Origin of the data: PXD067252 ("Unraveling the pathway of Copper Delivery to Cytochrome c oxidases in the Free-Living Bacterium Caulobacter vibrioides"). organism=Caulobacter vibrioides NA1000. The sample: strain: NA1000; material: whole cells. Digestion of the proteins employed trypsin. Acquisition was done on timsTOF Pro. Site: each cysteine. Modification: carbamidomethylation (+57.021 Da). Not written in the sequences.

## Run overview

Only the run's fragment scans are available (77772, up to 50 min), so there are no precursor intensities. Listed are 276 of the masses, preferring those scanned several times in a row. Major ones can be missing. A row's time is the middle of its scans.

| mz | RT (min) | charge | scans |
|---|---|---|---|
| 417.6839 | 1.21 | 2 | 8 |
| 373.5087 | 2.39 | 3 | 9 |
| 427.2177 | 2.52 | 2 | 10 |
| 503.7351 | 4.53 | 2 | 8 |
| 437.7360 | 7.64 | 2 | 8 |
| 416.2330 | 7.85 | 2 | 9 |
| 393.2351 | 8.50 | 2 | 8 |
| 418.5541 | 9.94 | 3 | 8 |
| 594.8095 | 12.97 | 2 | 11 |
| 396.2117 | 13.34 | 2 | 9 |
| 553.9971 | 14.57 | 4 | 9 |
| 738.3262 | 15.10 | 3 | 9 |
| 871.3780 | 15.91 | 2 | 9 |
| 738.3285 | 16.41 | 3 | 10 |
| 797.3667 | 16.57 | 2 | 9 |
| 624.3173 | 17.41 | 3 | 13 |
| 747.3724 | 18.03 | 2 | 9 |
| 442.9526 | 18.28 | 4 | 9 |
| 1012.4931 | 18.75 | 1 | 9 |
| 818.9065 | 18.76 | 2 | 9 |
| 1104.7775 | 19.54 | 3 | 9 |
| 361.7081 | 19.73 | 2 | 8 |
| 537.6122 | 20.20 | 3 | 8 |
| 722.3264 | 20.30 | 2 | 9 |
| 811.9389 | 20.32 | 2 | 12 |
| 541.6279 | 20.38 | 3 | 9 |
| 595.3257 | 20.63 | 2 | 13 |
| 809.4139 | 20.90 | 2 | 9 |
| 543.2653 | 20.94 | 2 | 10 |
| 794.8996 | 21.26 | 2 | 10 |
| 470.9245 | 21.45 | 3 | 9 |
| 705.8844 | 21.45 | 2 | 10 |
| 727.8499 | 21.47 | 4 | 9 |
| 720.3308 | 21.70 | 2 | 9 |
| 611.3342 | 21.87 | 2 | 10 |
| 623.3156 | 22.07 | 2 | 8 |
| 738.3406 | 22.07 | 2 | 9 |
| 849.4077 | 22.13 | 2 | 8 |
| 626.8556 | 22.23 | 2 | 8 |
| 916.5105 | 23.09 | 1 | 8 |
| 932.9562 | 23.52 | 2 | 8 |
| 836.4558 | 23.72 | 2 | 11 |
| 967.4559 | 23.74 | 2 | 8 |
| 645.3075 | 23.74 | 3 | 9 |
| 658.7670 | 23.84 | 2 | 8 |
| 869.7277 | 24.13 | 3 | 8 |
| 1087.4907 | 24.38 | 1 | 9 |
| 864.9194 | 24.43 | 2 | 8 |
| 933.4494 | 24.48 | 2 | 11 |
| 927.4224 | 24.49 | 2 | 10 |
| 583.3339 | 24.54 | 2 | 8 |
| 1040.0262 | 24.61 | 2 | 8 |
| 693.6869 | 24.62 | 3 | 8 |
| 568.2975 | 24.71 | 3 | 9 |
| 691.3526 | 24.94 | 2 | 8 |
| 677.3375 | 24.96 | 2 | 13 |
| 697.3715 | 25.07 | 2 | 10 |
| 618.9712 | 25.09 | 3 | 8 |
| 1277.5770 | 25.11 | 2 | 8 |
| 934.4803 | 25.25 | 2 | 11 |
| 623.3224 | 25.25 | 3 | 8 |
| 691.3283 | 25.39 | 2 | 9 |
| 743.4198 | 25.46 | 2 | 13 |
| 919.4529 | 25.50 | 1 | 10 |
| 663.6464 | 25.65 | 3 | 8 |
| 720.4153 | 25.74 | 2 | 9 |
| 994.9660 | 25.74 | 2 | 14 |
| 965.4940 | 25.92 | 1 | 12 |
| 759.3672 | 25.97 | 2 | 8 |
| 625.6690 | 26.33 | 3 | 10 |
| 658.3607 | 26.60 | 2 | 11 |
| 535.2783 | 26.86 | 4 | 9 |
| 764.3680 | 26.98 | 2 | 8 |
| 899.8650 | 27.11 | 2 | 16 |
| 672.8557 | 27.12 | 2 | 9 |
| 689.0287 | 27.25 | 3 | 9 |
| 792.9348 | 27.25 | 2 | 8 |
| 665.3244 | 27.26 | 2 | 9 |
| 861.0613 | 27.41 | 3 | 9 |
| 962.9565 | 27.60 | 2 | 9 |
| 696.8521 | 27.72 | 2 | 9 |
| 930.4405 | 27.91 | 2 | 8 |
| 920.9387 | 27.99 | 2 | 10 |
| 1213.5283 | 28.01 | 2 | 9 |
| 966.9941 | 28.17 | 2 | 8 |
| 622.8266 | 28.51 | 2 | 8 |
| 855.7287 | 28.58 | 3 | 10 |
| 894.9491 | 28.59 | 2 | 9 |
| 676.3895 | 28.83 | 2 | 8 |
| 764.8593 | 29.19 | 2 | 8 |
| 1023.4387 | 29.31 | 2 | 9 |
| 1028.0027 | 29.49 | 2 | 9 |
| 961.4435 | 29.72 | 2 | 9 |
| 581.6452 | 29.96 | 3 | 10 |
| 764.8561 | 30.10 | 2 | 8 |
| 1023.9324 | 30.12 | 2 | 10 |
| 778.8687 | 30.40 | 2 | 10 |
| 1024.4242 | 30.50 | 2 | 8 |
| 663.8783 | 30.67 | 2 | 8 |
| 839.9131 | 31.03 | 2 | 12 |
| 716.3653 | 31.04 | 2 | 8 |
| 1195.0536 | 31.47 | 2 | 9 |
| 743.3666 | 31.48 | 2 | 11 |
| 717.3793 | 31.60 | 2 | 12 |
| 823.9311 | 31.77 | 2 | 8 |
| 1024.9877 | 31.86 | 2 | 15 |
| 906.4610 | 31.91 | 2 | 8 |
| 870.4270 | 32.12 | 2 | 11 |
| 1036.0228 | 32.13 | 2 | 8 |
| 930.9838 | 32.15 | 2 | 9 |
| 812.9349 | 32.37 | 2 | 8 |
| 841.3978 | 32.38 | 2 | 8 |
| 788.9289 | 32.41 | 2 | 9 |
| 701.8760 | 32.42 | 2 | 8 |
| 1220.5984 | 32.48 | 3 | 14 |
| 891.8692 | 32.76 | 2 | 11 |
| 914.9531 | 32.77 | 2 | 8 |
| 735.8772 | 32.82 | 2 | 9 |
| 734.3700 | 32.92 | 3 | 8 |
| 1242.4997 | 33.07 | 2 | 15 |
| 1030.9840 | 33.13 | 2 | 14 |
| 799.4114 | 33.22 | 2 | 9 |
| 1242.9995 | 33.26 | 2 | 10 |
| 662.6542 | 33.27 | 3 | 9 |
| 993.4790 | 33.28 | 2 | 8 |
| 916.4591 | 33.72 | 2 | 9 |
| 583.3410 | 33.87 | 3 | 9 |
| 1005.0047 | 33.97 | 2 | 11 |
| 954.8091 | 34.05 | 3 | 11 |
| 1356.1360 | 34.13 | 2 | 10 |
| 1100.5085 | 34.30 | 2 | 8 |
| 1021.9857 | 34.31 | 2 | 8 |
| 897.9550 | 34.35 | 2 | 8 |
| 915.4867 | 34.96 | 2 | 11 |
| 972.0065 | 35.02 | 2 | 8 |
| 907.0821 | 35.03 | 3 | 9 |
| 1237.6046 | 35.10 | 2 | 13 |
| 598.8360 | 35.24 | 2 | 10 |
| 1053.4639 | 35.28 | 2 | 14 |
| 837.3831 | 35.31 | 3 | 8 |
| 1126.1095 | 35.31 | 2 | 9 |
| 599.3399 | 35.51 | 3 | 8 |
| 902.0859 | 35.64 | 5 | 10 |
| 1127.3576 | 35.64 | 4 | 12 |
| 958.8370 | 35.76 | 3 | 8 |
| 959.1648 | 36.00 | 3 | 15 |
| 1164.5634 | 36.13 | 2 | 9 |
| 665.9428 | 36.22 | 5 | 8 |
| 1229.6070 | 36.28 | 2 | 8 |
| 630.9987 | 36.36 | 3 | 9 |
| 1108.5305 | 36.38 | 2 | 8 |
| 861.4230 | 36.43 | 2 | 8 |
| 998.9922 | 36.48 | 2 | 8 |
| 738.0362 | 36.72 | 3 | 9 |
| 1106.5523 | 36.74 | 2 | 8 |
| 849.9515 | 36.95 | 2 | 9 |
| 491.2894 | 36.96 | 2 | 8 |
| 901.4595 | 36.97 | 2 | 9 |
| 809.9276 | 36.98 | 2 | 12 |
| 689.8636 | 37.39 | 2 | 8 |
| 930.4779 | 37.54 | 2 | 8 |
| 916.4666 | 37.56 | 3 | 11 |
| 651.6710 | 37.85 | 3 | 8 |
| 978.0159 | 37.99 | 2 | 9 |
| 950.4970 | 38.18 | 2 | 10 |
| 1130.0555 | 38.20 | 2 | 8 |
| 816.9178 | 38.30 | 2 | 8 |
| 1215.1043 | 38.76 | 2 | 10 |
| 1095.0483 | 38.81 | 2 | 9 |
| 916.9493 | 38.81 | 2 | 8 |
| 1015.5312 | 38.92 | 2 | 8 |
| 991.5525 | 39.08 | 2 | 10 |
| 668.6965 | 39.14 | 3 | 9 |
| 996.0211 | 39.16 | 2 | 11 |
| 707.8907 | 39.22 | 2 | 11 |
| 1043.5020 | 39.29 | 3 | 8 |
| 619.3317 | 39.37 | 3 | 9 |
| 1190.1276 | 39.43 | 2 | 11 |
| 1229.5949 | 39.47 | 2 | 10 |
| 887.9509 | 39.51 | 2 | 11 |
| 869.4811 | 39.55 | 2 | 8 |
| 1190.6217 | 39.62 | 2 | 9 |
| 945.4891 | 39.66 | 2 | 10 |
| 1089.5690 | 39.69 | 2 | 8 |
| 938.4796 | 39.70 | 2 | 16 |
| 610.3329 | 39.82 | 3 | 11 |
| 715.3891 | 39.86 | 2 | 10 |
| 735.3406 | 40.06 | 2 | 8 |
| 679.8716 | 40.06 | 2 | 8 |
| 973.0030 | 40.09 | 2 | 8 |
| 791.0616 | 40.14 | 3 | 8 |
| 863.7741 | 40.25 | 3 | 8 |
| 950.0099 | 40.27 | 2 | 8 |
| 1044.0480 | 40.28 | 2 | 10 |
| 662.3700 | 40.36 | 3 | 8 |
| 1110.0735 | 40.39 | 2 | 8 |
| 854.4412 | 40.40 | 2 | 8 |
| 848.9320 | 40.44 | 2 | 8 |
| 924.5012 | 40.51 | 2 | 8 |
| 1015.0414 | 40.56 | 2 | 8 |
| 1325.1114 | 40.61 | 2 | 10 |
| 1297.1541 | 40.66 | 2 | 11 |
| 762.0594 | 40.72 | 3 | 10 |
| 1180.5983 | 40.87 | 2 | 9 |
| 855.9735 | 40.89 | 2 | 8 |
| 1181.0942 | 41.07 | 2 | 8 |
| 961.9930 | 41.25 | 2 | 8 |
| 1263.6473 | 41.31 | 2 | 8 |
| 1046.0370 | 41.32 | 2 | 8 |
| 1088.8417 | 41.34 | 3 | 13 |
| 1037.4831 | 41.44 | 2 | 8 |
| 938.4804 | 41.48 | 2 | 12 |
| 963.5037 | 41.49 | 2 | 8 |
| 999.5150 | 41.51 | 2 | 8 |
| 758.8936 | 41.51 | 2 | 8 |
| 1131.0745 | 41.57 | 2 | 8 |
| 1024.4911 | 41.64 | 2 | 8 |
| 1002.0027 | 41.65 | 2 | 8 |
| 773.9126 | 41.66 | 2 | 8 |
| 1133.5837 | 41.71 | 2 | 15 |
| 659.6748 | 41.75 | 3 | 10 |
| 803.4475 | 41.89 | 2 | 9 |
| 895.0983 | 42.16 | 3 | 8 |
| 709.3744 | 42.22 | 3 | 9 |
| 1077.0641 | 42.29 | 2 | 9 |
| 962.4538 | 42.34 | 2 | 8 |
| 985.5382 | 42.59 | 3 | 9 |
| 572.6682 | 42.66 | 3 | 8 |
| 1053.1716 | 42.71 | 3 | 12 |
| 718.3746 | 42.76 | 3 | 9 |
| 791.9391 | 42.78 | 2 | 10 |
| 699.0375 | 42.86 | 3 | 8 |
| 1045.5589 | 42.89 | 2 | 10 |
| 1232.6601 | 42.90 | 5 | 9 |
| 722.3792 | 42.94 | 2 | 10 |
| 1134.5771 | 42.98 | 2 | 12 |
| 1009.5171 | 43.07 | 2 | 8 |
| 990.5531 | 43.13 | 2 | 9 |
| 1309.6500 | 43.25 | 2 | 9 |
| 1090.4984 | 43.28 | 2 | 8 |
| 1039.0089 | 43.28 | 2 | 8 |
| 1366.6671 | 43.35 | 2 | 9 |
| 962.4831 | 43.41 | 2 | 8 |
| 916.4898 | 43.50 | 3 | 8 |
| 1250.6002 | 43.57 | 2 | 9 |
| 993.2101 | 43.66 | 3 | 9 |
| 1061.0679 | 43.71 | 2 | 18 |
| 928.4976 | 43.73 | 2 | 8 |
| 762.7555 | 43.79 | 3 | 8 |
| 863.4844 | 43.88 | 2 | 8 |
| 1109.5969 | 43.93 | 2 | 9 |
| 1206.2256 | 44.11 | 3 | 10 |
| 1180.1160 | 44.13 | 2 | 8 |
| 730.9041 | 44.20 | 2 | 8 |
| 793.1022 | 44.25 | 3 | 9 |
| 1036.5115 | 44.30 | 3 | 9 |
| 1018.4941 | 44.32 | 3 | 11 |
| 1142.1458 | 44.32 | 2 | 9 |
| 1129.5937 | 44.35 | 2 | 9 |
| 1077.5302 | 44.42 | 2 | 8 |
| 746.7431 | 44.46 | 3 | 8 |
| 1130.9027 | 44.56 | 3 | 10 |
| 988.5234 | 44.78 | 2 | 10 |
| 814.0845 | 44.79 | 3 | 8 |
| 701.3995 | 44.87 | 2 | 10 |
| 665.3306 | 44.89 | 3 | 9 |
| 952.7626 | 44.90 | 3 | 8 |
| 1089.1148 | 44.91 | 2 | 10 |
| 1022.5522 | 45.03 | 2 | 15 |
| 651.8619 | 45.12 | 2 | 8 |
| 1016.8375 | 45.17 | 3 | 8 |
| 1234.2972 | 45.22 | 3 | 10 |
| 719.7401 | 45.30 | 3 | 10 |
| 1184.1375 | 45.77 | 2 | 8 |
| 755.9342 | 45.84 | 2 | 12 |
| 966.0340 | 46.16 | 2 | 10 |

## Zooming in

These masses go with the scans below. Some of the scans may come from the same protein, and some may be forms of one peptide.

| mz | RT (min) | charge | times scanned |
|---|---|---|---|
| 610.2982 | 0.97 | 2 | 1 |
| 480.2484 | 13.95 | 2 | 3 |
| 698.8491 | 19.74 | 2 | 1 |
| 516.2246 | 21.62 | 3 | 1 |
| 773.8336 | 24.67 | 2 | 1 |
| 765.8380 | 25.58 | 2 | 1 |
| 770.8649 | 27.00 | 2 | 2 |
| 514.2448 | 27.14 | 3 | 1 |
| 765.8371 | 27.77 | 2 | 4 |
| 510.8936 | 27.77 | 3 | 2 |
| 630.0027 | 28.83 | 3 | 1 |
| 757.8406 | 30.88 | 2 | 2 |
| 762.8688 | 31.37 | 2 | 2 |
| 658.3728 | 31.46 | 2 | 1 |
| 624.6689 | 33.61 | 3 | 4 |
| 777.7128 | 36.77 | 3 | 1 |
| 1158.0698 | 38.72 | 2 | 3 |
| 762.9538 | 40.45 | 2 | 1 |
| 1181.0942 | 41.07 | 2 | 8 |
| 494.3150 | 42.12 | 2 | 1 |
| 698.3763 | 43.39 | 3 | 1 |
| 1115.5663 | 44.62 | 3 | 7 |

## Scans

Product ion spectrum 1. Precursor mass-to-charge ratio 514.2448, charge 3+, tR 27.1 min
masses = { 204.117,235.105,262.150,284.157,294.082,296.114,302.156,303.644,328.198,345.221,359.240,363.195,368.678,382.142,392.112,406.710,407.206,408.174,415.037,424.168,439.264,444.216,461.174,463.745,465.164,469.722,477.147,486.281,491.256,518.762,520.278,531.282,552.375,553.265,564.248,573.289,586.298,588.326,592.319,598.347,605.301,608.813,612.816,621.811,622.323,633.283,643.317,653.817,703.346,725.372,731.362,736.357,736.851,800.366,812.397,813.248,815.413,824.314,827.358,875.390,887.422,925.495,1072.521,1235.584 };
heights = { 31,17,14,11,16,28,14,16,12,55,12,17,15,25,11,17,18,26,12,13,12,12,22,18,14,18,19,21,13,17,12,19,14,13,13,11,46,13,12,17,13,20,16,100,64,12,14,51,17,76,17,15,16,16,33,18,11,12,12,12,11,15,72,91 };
Match: AYAYM(ox)LSHGADGLR (99%)
Protein: Probable glycine dehydrogenase (decarboxylating) subunit 2 (gcvPB, Q9A354)
Fragment annotation:
b2+ 235.105
y3-NH3+ 328.198
y3+ 345.221
y7++ 363.195
int AYM(ox) 382.142
y8++ 406.710
y5+ 531.282
y12-CH4SO++ 621.811
y12++ 653.817
y7+ 725.372
y8+ 812.397
y9+ 925.495
y10+ 1072.521
y11+ 1235.584

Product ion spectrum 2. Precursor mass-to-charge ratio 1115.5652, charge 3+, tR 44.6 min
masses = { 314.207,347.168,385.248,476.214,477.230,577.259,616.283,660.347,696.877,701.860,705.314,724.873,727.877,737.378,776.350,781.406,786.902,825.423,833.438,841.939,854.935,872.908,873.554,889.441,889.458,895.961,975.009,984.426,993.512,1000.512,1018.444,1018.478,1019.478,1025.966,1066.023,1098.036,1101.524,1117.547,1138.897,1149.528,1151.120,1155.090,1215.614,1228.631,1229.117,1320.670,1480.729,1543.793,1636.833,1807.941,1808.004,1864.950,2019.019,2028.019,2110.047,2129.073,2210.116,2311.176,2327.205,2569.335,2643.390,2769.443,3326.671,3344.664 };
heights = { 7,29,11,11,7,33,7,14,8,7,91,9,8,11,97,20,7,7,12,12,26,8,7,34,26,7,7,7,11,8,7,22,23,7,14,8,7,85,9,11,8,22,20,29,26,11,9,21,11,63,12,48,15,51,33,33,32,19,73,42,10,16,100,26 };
Match: TVLAPTSAHGTNPATAAFVGYTVVEIAQTEDGR (99%)
Protein: Probable glycine dehydrogenase (decarboxylating) subunit 2 (gcvPB, Q9A354)
Fragment annotation:
b3+ 314.207
y3+ 347.168
b4+ 385.248
y4+ 476.214
y5+ 577.259
b15-NH3++ 701.860
y6+ 705.314
b16-NH3++ 737.378
y7+ 776.350
b17++ 781.406
b18++ 854.935
y8+ 889.441
b19-NH3++ 895.961
y9+ 1018.478
y9+ 13C 1019.478
y21++ 1098.036
y10+ 1117.547
y22++ 1155.090
b25++ 1228.631
b27++ 1320.670
y13+ 1480.729
b17-H2O+ 1543.793
y15+ 1636.833
b19+ 1807.941
b20+ 1864.950
b21+ 2028.019
b22+ 2129.073
b23-H2O+ 2210.116
b24+ 2327.205
b26+ 2569.335
parent+ 3344.664

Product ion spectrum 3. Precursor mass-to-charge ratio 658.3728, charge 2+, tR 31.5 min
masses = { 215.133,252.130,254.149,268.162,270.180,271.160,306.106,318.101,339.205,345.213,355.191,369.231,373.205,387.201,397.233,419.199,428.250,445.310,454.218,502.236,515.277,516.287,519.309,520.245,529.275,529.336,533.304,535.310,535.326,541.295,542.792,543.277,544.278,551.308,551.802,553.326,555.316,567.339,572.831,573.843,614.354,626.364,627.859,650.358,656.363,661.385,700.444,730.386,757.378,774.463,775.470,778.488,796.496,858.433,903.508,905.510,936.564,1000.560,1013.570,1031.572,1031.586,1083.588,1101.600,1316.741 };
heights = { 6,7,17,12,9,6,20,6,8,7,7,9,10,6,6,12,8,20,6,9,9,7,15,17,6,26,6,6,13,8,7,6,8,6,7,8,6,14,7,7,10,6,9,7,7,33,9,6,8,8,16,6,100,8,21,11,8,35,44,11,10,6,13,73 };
Match: TLTGM(ox)PAVALTPK (99%)
Protein: Probable glycine dehydrogenase (decarboxylating) subunit 2 (gcvPB, Q9A354)
Fragment annotation:
int PAVA 339.205
y3+ 345.213
b4-H2O+ 355.191
b4+ 373.205
int LTGM(ox) 419.199
b5-H2O+ 502.236
b5+ 520.245
y5+ 529.336
y11-NH3++ 542.792
y11++ 551.308
y8-H2O+ 778.488
y8+ 796.496
b9+ 858.433
y10+ 1000.560
y11-H2O+ 1083.588
y11+ 1101.600

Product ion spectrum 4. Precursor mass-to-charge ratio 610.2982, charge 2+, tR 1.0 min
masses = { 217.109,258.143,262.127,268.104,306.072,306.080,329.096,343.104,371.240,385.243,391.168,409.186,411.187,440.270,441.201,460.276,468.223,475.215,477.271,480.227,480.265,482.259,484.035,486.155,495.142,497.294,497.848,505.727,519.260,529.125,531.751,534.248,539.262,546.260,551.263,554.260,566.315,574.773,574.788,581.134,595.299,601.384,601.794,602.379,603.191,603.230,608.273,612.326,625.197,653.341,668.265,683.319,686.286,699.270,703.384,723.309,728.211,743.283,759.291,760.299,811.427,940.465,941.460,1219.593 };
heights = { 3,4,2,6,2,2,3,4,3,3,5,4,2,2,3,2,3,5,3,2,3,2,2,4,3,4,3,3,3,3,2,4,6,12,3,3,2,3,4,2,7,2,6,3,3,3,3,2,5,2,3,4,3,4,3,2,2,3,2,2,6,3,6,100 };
Match: AAHEAAGN(deam)GHRK (99%)
Protein: Probable glycine dehydrogenase (decarboxylating) subunit 2 (gcvPB, Q9A354)
Fragment annotation:
b3-H2O+ 262.127
b4-H2O+ 391.168
b4+ 409.186
y3+ 440.270
b5+ 480.227
y4-NH3+ 480.265
y4+ 497.294
y10++ 539.262
b6+ 551.263
y11++ 574.788
y5-NH3+ 595.299
parent-NH3++ 601.794
b7+ 608.273
y5+ 612.326
b8+ 723.309
y8+ 811.427
y9+ 940.465
parent+ 1219.593

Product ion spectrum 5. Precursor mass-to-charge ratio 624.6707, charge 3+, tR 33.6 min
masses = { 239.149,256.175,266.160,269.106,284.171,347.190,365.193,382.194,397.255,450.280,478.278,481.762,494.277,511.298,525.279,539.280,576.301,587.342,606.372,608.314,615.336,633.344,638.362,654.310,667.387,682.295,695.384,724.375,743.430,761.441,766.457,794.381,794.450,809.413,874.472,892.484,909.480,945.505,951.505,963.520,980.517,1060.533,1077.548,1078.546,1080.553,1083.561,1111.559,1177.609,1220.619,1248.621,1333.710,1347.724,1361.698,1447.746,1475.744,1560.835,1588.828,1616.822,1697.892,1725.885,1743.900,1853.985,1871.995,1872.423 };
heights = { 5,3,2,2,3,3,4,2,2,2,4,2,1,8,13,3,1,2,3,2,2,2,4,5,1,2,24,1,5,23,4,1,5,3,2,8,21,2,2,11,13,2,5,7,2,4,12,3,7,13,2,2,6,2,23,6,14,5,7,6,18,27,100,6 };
Match: VRPGDLGVDAMHINLHK (99%)
Protein: Probable glycine dehydrogenase (decarboxylating) subunit 2 (gcvPB, Q9A354)
Fragment annotation:
b2-NH3+ 239.149
b2+ 256.175
y2-H2O+ 266.160
int MH 269.106
y2+ 284.171
int HIN 365.193
int MHI 382.194
y3+ 397.255
int HINL 478.278
y4-NH3+ 494.277
y4+ 511.298
b5+ 525.279
int PGDLGV 539.280
b6+ 638.362
a7+ 667.387
b7+ 695.384
y6+ 761.441
a8+ 766.457
b8+ 794.450
y7+ 892.484
b9+ 909.480
y8+ 963.520
b10+ 980.517
y9-H2O+ 1060.533
y9+ 1078.546
a11+ 1083.561
b11+ 1111.559
y10+ 1177.609
a12+ 1220.619
b12+ 1248.621
a13+ 1333.710
y12+ 1347.724
b13+ 1361.698
a14+ 1447.746
b14+ 1475.744
a15+ 1560.835
b15+ 1588.828
y15+ 1616.822
a16+ 1697.892
b16+ 1725.885
parent+ 1871.995

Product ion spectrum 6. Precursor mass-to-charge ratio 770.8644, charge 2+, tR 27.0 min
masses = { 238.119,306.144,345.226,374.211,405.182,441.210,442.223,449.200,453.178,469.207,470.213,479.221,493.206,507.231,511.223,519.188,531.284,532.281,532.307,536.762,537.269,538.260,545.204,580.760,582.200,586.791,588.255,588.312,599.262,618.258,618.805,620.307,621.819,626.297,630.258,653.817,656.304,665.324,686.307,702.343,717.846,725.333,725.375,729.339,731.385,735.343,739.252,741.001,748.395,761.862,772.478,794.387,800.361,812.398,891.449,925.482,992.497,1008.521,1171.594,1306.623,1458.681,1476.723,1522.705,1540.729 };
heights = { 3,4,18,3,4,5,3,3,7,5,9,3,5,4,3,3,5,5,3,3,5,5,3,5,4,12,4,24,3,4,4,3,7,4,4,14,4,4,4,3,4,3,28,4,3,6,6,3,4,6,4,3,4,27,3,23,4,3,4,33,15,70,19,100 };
The same neutral mass as scan 1, at another charge and at about the same time. Recurring here: that scan's y3+, y5+, y7+, y8+, y9+ and y12++.
Match: AYAYM(ox)LSHGADGLR (99%)
Protein: Probable glycine dehydrogenase (decarboxylating) subunit 2 (gcvPB, Q9A354)
Fragment annotation:
b3+ 306.144
y3+ 345.226
a4+ 441.210
b4+ 469.207
int YM(ox)LS 511.223
y5+ 531.284
y10++ 536.762
int YAYM(ox) 545.204
y6+ 588.312
b12-H2O++ 618.258
y12++ 653.817
b6-CH4SO+ 665.324
y7+ 725.375
b6+ 729.339
y13++ 735.343
parent-H2O++ 761.862
y8-H2O+ 794.387
y8+ 812.398
y9+ 925.482
y10-CH4SO+ 1008.521
y12+ 1306.623

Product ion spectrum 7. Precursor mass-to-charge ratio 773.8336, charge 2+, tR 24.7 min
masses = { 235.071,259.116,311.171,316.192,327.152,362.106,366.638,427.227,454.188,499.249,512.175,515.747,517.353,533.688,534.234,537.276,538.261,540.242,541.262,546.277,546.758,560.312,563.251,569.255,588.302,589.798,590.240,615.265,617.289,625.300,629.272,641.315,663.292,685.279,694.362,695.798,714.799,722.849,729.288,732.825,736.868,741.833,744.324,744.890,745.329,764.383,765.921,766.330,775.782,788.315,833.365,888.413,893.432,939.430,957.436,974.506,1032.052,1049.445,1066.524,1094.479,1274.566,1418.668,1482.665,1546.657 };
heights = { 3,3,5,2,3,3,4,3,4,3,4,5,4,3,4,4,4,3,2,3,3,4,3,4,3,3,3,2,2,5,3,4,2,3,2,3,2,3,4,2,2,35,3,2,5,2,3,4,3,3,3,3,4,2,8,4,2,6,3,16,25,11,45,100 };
Match: M(ox)SAFHGQMGM(ox)YVR (80%); else M(ox)SAFHGQM(ox)GMYVR (5%)
Positional isomers that this scan does not fully resolve.
Protein: Probable glycine dehydrogenase (decarboxylating) subunit 2 (gcvPB, Q9A354)
Fragment annotation under the best match:
b2+ 235.071
b5+ 590.240
y5+ 641.315
parent-CH4SO++ 741.833
y8-CH4SO+ 893.432
y8+ 957.436
y9+ 1094.479
parent+ 1546.657

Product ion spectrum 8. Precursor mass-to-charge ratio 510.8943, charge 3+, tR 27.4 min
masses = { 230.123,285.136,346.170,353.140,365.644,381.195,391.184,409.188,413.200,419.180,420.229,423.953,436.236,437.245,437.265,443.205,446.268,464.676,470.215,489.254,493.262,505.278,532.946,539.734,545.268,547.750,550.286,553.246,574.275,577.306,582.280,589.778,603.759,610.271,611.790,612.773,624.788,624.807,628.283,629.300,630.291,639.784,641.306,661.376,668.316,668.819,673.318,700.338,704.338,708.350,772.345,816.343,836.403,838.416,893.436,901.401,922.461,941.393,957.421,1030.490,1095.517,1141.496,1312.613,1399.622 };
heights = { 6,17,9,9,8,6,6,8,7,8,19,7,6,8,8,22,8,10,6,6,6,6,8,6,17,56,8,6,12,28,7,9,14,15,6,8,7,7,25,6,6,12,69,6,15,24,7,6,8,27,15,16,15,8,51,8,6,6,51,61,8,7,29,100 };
Match: MSAFHGQMGM(ox)YVR (99%)
Protein: Probable glycine dehydrogenase (decarboxylating) subunit 2 (gcvPB, Q9A354)
Fragment annotation:
b4-H2O+ 419.180
y3-NH3+ 420.229
y3+ 437.245
int SAFH 443.205
int FHGQ 470.215
y9++ 547.750
y5-CH4SO+ 577.306
y10-NH3++ 612.773
y5+ 641.306
y6-CH4SO+ 708.350
y6+ 772.345
y7-CH4SO+ 836.403
y8+ 957.421
y9-CH4SO+ 1030.490
y11+ 1312.613
y12+ 1399.622

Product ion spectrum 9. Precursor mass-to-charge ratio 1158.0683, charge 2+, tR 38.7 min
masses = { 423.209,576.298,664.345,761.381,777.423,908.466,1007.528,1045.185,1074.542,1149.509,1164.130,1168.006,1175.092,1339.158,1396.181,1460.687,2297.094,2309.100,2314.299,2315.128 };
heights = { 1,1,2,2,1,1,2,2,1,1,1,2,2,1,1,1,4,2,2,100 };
Match: LGDHVAAIMVTNPNTCGLFER (60%)
Protein: Probable glycine dehydrogenase (decarboxylating) subunit 2 (gcvPB, Q9A354), if the peptide is right
Fragment annotation:
b7+ 664.345
b8+ 777.423
b9+ 908.466
b10+ 1007.528
parent+ 2315.128

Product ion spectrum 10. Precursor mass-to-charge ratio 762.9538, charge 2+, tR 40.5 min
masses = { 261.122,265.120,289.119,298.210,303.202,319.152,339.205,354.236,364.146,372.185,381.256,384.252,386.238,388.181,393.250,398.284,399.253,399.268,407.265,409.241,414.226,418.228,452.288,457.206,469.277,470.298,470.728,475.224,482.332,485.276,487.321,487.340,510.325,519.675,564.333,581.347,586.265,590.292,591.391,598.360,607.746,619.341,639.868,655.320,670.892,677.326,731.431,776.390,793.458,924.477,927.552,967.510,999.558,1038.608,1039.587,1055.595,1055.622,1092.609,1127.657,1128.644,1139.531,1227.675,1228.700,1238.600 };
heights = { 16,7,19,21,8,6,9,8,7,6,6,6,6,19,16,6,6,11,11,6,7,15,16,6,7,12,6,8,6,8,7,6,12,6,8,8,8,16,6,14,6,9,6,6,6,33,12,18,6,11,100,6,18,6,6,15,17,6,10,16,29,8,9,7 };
Match: AILTAQPVLTVVDGK (98%)
Protein: Metal-dependent hydrolase (CCNA_00695, A0A0H3C7L1)
Fragment annotation:
b3+ 298.210
b4-H2O+ 381.256
b4+ 399.253
y4+ 418.228
b5-H2O+ 452.288
b5+ 470.298
b6+ 598.360
y13++ 670.892
y7+ 731.431
y9+ 927.552
y10+ 1055.622
y12+ 1227.675

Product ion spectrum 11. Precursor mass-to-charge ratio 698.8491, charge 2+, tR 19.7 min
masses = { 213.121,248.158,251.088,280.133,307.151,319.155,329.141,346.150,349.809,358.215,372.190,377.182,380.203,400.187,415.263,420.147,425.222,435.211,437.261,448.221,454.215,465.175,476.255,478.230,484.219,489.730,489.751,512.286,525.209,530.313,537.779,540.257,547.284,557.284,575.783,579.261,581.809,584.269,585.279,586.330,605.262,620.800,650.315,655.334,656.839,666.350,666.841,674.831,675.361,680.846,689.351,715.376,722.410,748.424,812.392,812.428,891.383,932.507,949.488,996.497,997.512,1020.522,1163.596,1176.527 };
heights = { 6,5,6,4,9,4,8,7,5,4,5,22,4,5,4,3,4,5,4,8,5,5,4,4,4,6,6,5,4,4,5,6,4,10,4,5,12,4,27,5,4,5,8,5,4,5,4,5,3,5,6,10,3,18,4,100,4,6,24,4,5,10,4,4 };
Match: AYAAAHPEGPISGR (90%)
Protein: Metal-dependent hydrolase (CCNA_00695, A0A0H3C7L1)
Fragment annotation:
b4+ 377.182
b5+ 448.221
y5-NH3+ 512.286
a6+ 557.284
y12++ 581.809
b6+ 585.279
y6+ 586.330
y7+ 715.376
y8+ 812.428
y9+ 949.488
y10+ 1020.522

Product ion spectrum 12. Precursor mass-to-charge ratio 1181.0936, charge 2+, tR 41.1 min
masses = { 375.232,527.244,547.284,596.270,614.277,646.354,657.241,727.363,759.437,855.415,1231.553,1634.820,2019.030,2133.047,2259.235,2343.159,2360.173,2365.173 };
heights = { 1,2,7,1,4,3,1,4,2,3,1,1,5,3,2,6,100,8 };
Match: unknown
A peptide near this m/z would explain some peaks: LNDPSSIQGGFNSGNLLVGDISR (2+, m/z 1180.59): y3+ 375.232, b5+ 527.244, y5+ 547.284, b6+ 614.277, y6+ 646.354, b7+ 727.363, y7+ 759.437, b8+ 855.415, y21+ 2133.047

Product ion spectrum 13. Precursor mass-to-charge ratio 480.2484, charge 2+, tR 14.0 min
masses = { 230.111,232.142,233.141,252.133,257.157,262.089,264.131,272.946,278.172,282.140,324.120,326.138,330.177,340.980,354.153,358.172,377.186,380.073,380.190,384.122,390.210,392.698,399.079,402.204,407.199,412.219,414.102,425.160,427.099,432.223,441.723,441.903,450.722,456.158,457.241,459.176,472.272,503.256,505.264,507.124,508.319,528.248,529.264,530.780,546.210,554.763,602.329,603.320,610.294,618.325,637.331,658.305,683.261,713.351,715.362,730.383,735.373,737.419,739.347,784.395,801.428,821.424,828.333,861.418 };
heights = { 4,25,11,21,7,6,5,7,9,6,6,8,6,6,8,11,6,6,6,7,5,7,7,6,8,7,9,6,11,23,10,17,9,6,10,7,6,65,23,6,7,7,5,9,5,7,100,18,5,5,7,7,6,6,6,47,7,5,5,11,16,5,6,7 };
Match: SAAQVAAEGR (99%)
Protein: 1-acyl-sn-glycerol-3-phosphate acyltransferase (CCNA_01932, A0A0H3C7S4)
Fragment annotation:
b3+ 230.111
y2+ 232.142
y5++ 252.133
a4+ 330.177
b4+ 358.172
y8-NH3++ 392.698
y4+ 432.223
b5+ 457.241
y5+ 503.256
y6+ 602.329
y7-NH3+ 713.351
y7+ 730.383
y8-NH3+ 784.395
y8+ 801.428

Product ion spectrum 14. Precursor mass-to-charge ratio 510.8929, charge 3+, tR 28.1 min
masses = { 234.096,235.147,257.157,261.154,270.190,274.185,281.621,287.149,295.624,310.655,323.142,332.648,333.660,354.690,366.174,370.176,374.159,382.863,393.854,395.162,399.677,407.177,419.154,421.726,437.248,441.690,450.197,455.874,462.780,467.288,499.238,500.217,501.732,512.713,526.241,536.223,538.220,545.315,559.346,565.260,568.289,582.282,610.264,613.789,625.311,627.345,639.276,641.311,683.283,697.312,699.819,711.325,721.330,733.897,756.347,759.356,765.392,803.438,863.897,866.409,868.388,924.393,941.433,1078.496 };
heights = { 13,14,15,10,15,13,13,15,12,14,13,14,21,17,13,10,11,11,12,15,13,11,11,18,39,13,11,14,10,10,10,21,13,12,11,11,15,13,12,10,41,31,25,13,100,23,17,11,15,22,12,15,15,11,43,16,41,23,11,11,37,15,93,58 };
Match: M(ox)SAFHGQMGMYVR (99%)
Protein: Probable glycine dehydrogenase (decarboxylating) subunit 2 (gcvPB, Q9A354)
Fragment annotation:
y2-NH3+ 257.157
y2+ 274.185
b5++ 295.624
int HGQ 323.142
y3+ 437.248
b5-CH4SO+ 526.241
y4+ 568.289
y5+ 625.311
y6+ 756.347
y8-NH3+ 924.393
y8+ 941.433
y9+ 1078.496

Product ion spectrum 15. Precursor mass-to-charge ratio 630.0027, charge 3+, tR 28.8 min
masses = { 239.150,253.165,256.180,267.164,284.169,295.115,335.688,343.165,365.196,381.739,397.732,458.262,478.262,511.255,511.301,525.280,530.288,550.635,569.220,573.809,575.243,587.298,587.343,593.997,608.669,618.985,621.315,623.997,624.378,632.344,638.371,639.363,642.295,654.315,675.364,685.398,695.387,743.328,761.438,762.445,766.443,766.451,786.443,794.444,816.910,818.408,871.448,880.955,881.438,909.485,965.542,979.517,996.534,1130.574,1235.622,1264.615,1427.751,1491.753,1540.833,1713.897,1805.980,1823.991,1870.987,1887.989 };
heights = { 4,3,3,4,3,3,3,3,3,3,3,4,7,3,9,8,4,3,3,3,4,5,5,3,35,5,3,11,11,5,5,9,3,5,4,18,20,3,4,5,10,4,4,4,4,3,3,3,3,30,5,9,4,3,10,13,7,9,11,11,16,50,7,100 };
Relative to scan 5, this peptide measures about 16.00 Da heavier. Shared peaks include that scan's b5+, b6+, b7+, b8+, b9+, y2+, y4+ and y6+. Moved by the same mass: that scan's b12+ to 1264.615, b14+ to 1491.753, y8+ to 979.517.
Match: VRPGDLGVDAM(ox)HINLHK (99%)
Protein: Probable glycine dehydrogenase (decarboxylating) subunit 2 (gcvPB, Q9A354)
Fragment annotation:
b2-NH3+ 239.150
b2+ 256.180
y2+ 284.169
int GDLG 343.165
int HIN 365.196
b8++ 397.732
y4+ 511.301
b5+ 525.280
parent-CH4SO+++ 608.669
parent-H2O+++ 623.997
y5+ 624.378
b6+ 638.371
b7+ 695.387
y6+ 761.438
b8+ 794.444
y15++ 816.910
b16++ 871.448
b9+ 909.485
y8+ 979.517
b12+ 1264.615
b14-CH4SO+ 1427.751
b14+ 1491.753
b15-CH4SO+ 1540.833
parent+ 1887.989

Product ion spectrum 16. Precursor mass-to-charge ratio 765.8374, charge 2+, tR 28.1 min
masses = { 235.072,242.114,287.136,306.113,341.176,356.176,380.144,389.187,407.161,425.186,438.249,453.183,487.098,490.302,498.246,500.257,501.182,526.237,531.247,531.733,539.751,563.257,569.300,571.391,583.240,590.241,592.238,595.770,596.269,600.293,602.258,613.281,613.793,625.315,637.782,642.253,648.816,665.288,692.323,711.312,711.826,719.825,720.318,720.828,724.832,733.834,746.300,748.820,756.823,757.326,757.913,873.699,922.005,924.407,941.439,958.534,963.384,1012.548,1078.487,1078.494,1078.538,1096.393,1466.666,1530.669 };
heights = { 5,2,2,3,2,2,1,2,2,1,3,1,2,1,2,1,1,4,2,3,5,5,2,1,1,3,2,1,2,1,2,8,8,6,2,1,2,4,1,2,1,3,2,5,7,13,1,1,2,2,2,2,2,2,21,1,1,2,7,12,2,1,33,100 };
The same neutral mass as scan 14, at another charge and at about the same time. The peaks in common include that scan's y5+, y8+ and y9+.
Match: M(ox)SAFHGQMGMYVR (99%)
Protein: Probable glycine dehydrogenase (decarboxylating) subunit 2 (gcvPB, Q9A354)
Fragment annotation:
b2+ 235.072
b3-CH4SO+ 242.114
b3+ 306.113
a4+ 425.186
b4+ 453.183
y9++ 539.751
b5+ 590.241
y10++ 613.281
y5+ 625.315
y12++ 692.323
parent-CH4SO++ 733.834
parent-H2O++ 756.823
parent-NH3++ 757.326
y8-NH3+ 924.407
y8+ 941.439
b9+ 963.384
y9+ 1078.494
parent+ 1530.669

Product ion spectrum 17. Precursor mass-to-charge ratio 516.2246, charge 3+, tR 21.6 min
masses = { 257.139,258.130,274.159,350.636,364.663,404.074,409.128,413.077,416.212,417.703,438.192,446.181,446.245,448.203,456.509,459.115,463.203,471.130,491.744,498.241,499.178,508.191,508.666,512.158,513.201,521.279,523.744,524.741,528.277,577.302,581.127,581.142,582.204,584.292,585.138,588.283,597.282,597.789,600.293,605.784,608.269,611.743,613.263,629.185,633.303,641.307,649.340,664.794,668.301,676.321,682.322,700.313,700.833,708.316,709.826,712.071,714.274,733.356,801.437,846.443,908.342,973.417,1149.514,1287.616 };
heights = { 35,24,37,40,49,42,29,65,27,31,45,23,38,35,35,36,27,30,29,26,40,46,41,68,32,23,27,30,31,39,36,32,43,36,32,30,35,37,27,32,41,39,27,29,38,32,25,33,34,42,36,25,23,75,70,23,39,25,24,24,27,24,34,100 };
Match: MSAFHGQM(ox)GM(ox)YVR (90%)
Protein: Probable glycine dehydrogenase (decarboxylating) subunit 2 (gcvPB, Q9A354)
Fragment annotation:
y4+ 584.292
b6-H2O+ 613.263
y5+ 641.307
y11++ 664.794
y12++ 708.316
y8+ 973.417

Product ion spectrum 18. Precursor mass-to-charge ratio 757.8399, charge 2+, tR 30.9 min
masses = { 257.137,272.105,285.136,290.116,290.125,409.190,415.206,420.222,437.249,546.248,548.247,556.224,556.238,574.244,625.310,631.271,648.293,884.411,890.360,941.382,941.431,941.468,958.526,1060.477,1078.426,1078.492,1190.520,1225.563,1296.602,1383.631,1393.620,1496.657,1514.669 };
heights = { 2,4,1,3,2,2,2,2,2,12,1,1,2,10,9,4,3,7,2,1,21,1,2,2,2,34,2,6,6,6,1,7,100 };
Relative to scan 14, the neutral mass is about 15.99 Da lighter. Shared peaks include that scan's y3+, y5+, y8+ and y9+.
Match: MSAFHGQMGMYVR (99%)
Protein: Probable glycine dehydrogenase (decarboxylating) subunit 2 (gcvPB, Q9A354)
Fragment annotation:
int FH-CO 257.137
b3-H2O+ 272.105
int FH 285.136
b3+ 290.116
y3-NH3+ 420.222
y3+ 437.249
a5+ 546.248
b5-H2O+ 556.238
b5+ 574.244
y5+ 625.310
b6+ 631.271
y7+ 884.411
b8+ 890.360
y8+ 941.431
b10+ 1078.426
y9+ 1078.492
y10+ 1225.563
y11+ 1296.602
y12+ 1383.631
parent+ 1514.669

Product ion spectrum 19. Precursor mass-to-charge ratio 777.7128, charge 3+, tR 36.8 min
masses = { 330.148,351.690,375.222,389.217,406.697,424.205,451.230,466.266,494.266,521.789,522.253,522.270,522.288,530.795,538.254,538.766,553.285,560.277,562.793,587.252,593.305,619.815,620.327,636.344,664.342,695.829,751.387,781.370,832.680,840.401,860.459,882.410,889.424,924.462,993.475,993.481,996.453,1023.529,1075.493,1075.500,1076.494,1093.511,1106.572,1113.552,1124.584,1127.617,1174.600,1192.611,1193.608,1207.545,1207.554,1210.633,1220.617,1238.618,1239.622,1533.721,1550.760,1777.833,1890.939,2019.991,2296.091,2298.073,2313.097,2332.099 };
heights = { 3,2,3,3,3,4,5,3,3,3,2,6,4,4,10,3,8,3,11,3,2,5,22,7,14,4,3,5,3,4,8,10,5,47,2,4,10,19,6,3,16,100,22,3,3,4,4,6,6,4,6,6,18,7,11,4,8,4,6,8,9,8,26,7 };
Match: LGDHVAAIM(ox)VTNPNTCGLFER (99%)
Protein: Probable glycine dehydrogenase (decarboxylating) subunit 2 (gcvPB, Q9A354)
Fragment annotation:
b8++ 389.217
y3+ 451.230
b5+ 522.270
y9-H2O++ 538.254
b11++ 562.793
b6+ 593.305
b12++ 619.815
a7+ 636.344
b7+ 664.342
y12-NH3++ 695.829
y6+ 781.370
b9-CH4SO+ 860.459
y7+ 882.410
b9+ 924.462
y8+ 996.453
b10+ 1023.529
y9-H2O+ 1075.500
y9-NH3+ 1076.494
y9+ 1093.511
b11-H2O+ 1106.572
b11+ 1124.584
y10+ 1207.554
a12+ 1210.633
b12-H2O+ 1220.617
b12+ 1238.618
b15+ 1550.760
y17-H2O+ 1890.939

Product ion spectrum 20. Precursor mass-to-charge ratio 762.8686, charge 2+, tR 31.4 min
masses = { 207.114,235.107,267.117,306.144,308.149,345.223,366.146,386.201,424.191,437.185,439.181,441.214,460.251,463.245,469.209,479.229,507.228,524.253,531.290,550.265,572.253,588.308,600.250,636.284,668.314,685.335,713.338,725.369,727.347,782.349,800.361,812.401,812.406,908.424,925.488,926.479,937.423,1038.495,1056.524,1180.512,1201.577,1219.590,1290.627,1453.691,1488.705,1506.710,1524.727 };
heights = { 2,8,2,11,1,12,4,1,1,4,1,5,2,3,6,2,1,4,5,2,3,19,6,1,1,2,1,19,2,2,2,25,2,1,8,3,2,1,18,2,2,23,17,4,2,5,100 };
Relative to scan 1, the neutral mass is about 15.99 Da lighter. Shared peaks include that scan's b2+, y3+, y5+, y7+, y8+ and y9+. Shifted by that mass: scan 1's y10+ to 1056.524, y11+ to 1219.590.
Match: AYAYMLSHGADGLR (99%)
Protein: Probable glycine dehydrogenase (decarboxylating) subunit 2 (gcvPB, Q9A354)
Fragment annotation:
a2+ 207.114
b2+ 235.107
b3+ 306.144
y3+ 345.223
int AYM 366.146
a4+ 441.214
y4+ 460.251
y9++ 463.245
b4+ 469.209
int AYML 479.229
y5+ 531.290
a5+ 572.253
y6+ 588.308
b5+ 600.250
a6+ 685.335
b6+ 713.338
y7+ 725.369
y13++ 727.347
b7-H2O+ 782.349
b7+ 800.361
y8+ 812.401
y9+ 925.488
b8+ 937.423
y10+ 1056.524
b11+ 1180.512
y11-H2O+ 1201.577
y11+ 1219.590
y12+ 1290.627
y13+ 1453.691
parent+ 1524.727

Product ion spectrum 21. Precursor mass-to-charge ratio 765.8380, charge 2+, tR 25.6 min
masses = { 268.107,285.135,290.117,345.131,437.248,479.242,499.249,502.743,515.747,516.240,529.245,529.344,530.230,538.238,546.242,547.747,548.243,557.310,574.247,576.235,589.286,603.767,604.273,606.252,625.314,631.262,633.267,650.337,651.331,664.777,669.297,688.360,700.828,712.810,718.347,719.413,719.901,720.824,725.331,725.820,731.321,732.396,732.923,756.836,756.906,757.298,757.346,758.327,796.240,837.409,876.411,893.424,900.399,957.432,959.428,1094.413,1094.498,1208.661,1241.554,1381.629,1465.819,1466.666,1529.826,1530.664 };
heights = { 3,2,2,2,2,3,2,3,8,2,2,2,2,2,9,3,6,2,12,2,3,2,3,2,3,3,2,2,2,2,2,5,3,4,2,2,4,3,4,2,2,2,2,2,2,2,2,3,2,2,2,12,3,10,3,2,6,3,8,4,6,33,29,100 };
Same neutral mass as scan 8, at another charge, but 2 min earlier. A modification may sit on another residue here, which would move the fragments between the two sites. Shared peaks include scan 8's y3+, y8+ and y9++.
Match: MSAFHGQM(ox)GMYVR (95%)
Protein: Probable glycine dehydrogenase (decarboxylating) subunit 2 (gcvPB, Q9A354)
Fragment annotation:
b3+ 290.117
y3+ 437.248
y9-CH4SO++ 515.747
y9++ 547.747
b5+ 574.247
y5+ 625.314
b6+ 631.262
parent-H2O++ 756.836
y8-CH4SO+ 893.424
y7+ 900.399
y8+ 957.432
b10+ 1094.413
y9+ 1094.498
y10+ 1241.554
y12-H2O+ 1381.629
parent+ 1530.664

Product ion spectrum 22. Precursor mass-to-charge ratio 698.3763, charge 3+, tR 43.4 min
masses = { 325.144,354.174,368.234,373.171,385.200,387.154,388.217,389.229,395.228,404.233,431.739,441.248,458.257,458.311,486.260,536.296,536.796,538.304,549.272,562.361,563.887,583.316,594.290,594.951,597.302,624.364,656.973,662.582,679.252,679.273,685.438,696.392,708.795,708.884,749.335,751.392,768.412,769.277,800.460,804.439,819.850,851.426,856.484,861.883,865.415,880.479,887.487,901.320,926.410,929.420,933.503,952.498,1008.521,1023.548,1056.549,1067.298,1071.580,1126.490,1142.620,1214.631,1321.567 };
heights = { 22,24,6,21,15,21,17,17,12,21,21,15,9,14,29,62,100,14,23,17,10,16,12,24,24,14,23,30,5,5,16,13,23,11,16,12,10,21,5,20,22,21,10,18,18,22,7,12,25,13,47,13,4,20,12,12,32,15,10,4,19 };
Match: TGVDLPPVTAAPSSDLNGLLR (99%)
Protein: Probable glycine dehydrogenase (decarboxylating) subunit 2 (gcvPB, Q9A354)
Fragment annotation:
b4+ 373.171
int PSSD 387.154
int PPVT 395.228
y4+ 458.311
b5+ 486.260
y10++ 536.296
b6+ 583.316
y6+ 685.438
y7+ 800.460
y16++ 804.439
b9+ 880.479
y8+ 887.487
b10-H2O+ 933.503
y10+ 1071.580
y11+ 1142.620

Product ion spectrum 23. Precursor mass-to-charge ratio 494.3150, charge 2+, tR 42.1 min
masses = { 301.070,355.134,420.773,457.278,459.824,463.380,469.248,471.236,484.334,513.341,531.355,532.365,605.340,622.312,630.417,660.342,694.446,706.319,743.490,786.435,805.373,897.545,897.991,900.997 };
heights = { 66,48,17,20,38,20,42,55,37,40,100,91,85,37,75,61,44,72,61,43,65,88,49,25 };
Match: FPLVGTILK (99%)
Protein: 1-acyl-sn-glycerol-3-phosphate acyltransferase (CCNA_01932, A0A0H3C7S4)
Fragment annotation:
y8++ 420.773
b4+ 457.278
y5-H2O+ 513.341
y5+ 531.355
y6+ 630.417
y7+ 743.490

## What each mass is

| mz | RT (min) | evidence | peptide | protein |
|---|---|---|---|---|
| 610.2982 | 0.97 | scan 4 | AAHEAAGN(deam)GHRK | gcvPB |
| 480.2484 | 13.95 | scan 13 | SAAQVAAEGR | 1-acyl-sn-glycerol-3-phosphate acyltransferase (A0A0H3C7S4) |
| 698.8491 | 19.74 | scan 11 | AYAAAHPEGPISGR | Metal-dependent hydrolase (A0A0H3C7L1) |
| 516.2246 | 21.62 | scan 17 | MSAFHGQM(ox)GM(ox)YVR | gcvPB |
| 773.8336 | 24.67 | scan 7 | M(ox)SAFHGQMGM(ox)YVR (site uncertain) | gcvPB |
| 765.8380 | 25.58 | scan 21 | MSAFHGQM(ox)GMYVR | gcvPB |
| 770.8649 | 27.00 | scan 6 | AYAYM(ox)LSHGADGLR | gcvPB |
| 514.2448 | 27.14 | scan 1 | AYAYM(ox)LSHGADGLR | gcvPB |
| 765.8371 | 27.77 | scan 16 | M(ox)SAFHGQMGMYVR | gcvPB |
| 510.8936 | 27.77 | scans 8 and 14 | M(ox)SAFHGQMGMYVR | gcvPB |
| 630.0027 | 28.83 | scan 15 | VRPGDLGVDAM(ox)HINLHK | gcvPB |
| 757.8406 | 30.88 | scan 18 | MSAFHGQMGMYVR | gcvPB |
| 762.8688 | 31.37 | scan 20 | AYAYMLSHGADGLR | gcvPB |
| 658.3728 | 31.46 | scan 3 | TLTGM(ox)PAVALTPK | gcvPB |
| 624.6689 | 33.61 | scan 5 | VRPGDLGVDAMHINLHK | gcvPB |
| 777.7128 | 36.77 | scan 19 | LGDHVAAIM(ox)VTNPNTCGLFER | gcvPB |
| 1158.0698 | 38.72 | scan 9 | LGDHVAAIMVTNPNTCGLFER (uncertain) | gcvPB, if the peptide is right |
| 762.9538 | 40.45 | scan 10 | AILTAQPVLTVVDGK | Metal-dependent hydrolase (A0A0H3C7L1) |
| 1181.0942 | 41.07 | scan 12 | not assigned | - |
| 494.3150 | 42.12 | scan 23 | FPLVGTILK | 1-acyl-sn-glycerol-3-phosphate acyltransferase (A0A0H3C7S4) |
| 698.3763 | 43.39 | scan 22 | TGVDLPPVTAAPSSDLNGLLR | gcvPB |
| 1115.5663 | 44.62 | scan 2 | TVLAPTSAHGTNPATAAFVGYTVVEIAQTEDGR | gcvPB |

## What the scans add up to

- Scans 1, 2, 3, 4, 5, 6, 7, 8, 14, 15, 16, 17, 18, 19, 20, 21 and 22: 8 peptides of Probable glycine dehydrogenase (decarboxylating) subunit 2 (gcvPB, Q9A354). These scans cover residues 45-65, 149-161, 176-220, 230-250, 280-296 and 352-378 of its 524 residues. Scan 9 may belong here too.
- Scans 10 and 11: 2 peptides of Metal-dependent hydrolase (CCNA_00695, A0A0H3C7L1). These scans cover residues 115-128 and 525-539 of its 544 residues.
- Scans 13 and 23: 2 peptides of 1-acyl-sn-glycerol-3-phosphate acyltransferase (CCNA_01932, A0A0H3C7S4). These scans cover residues 108-116 and 138-147 of its 272 residues.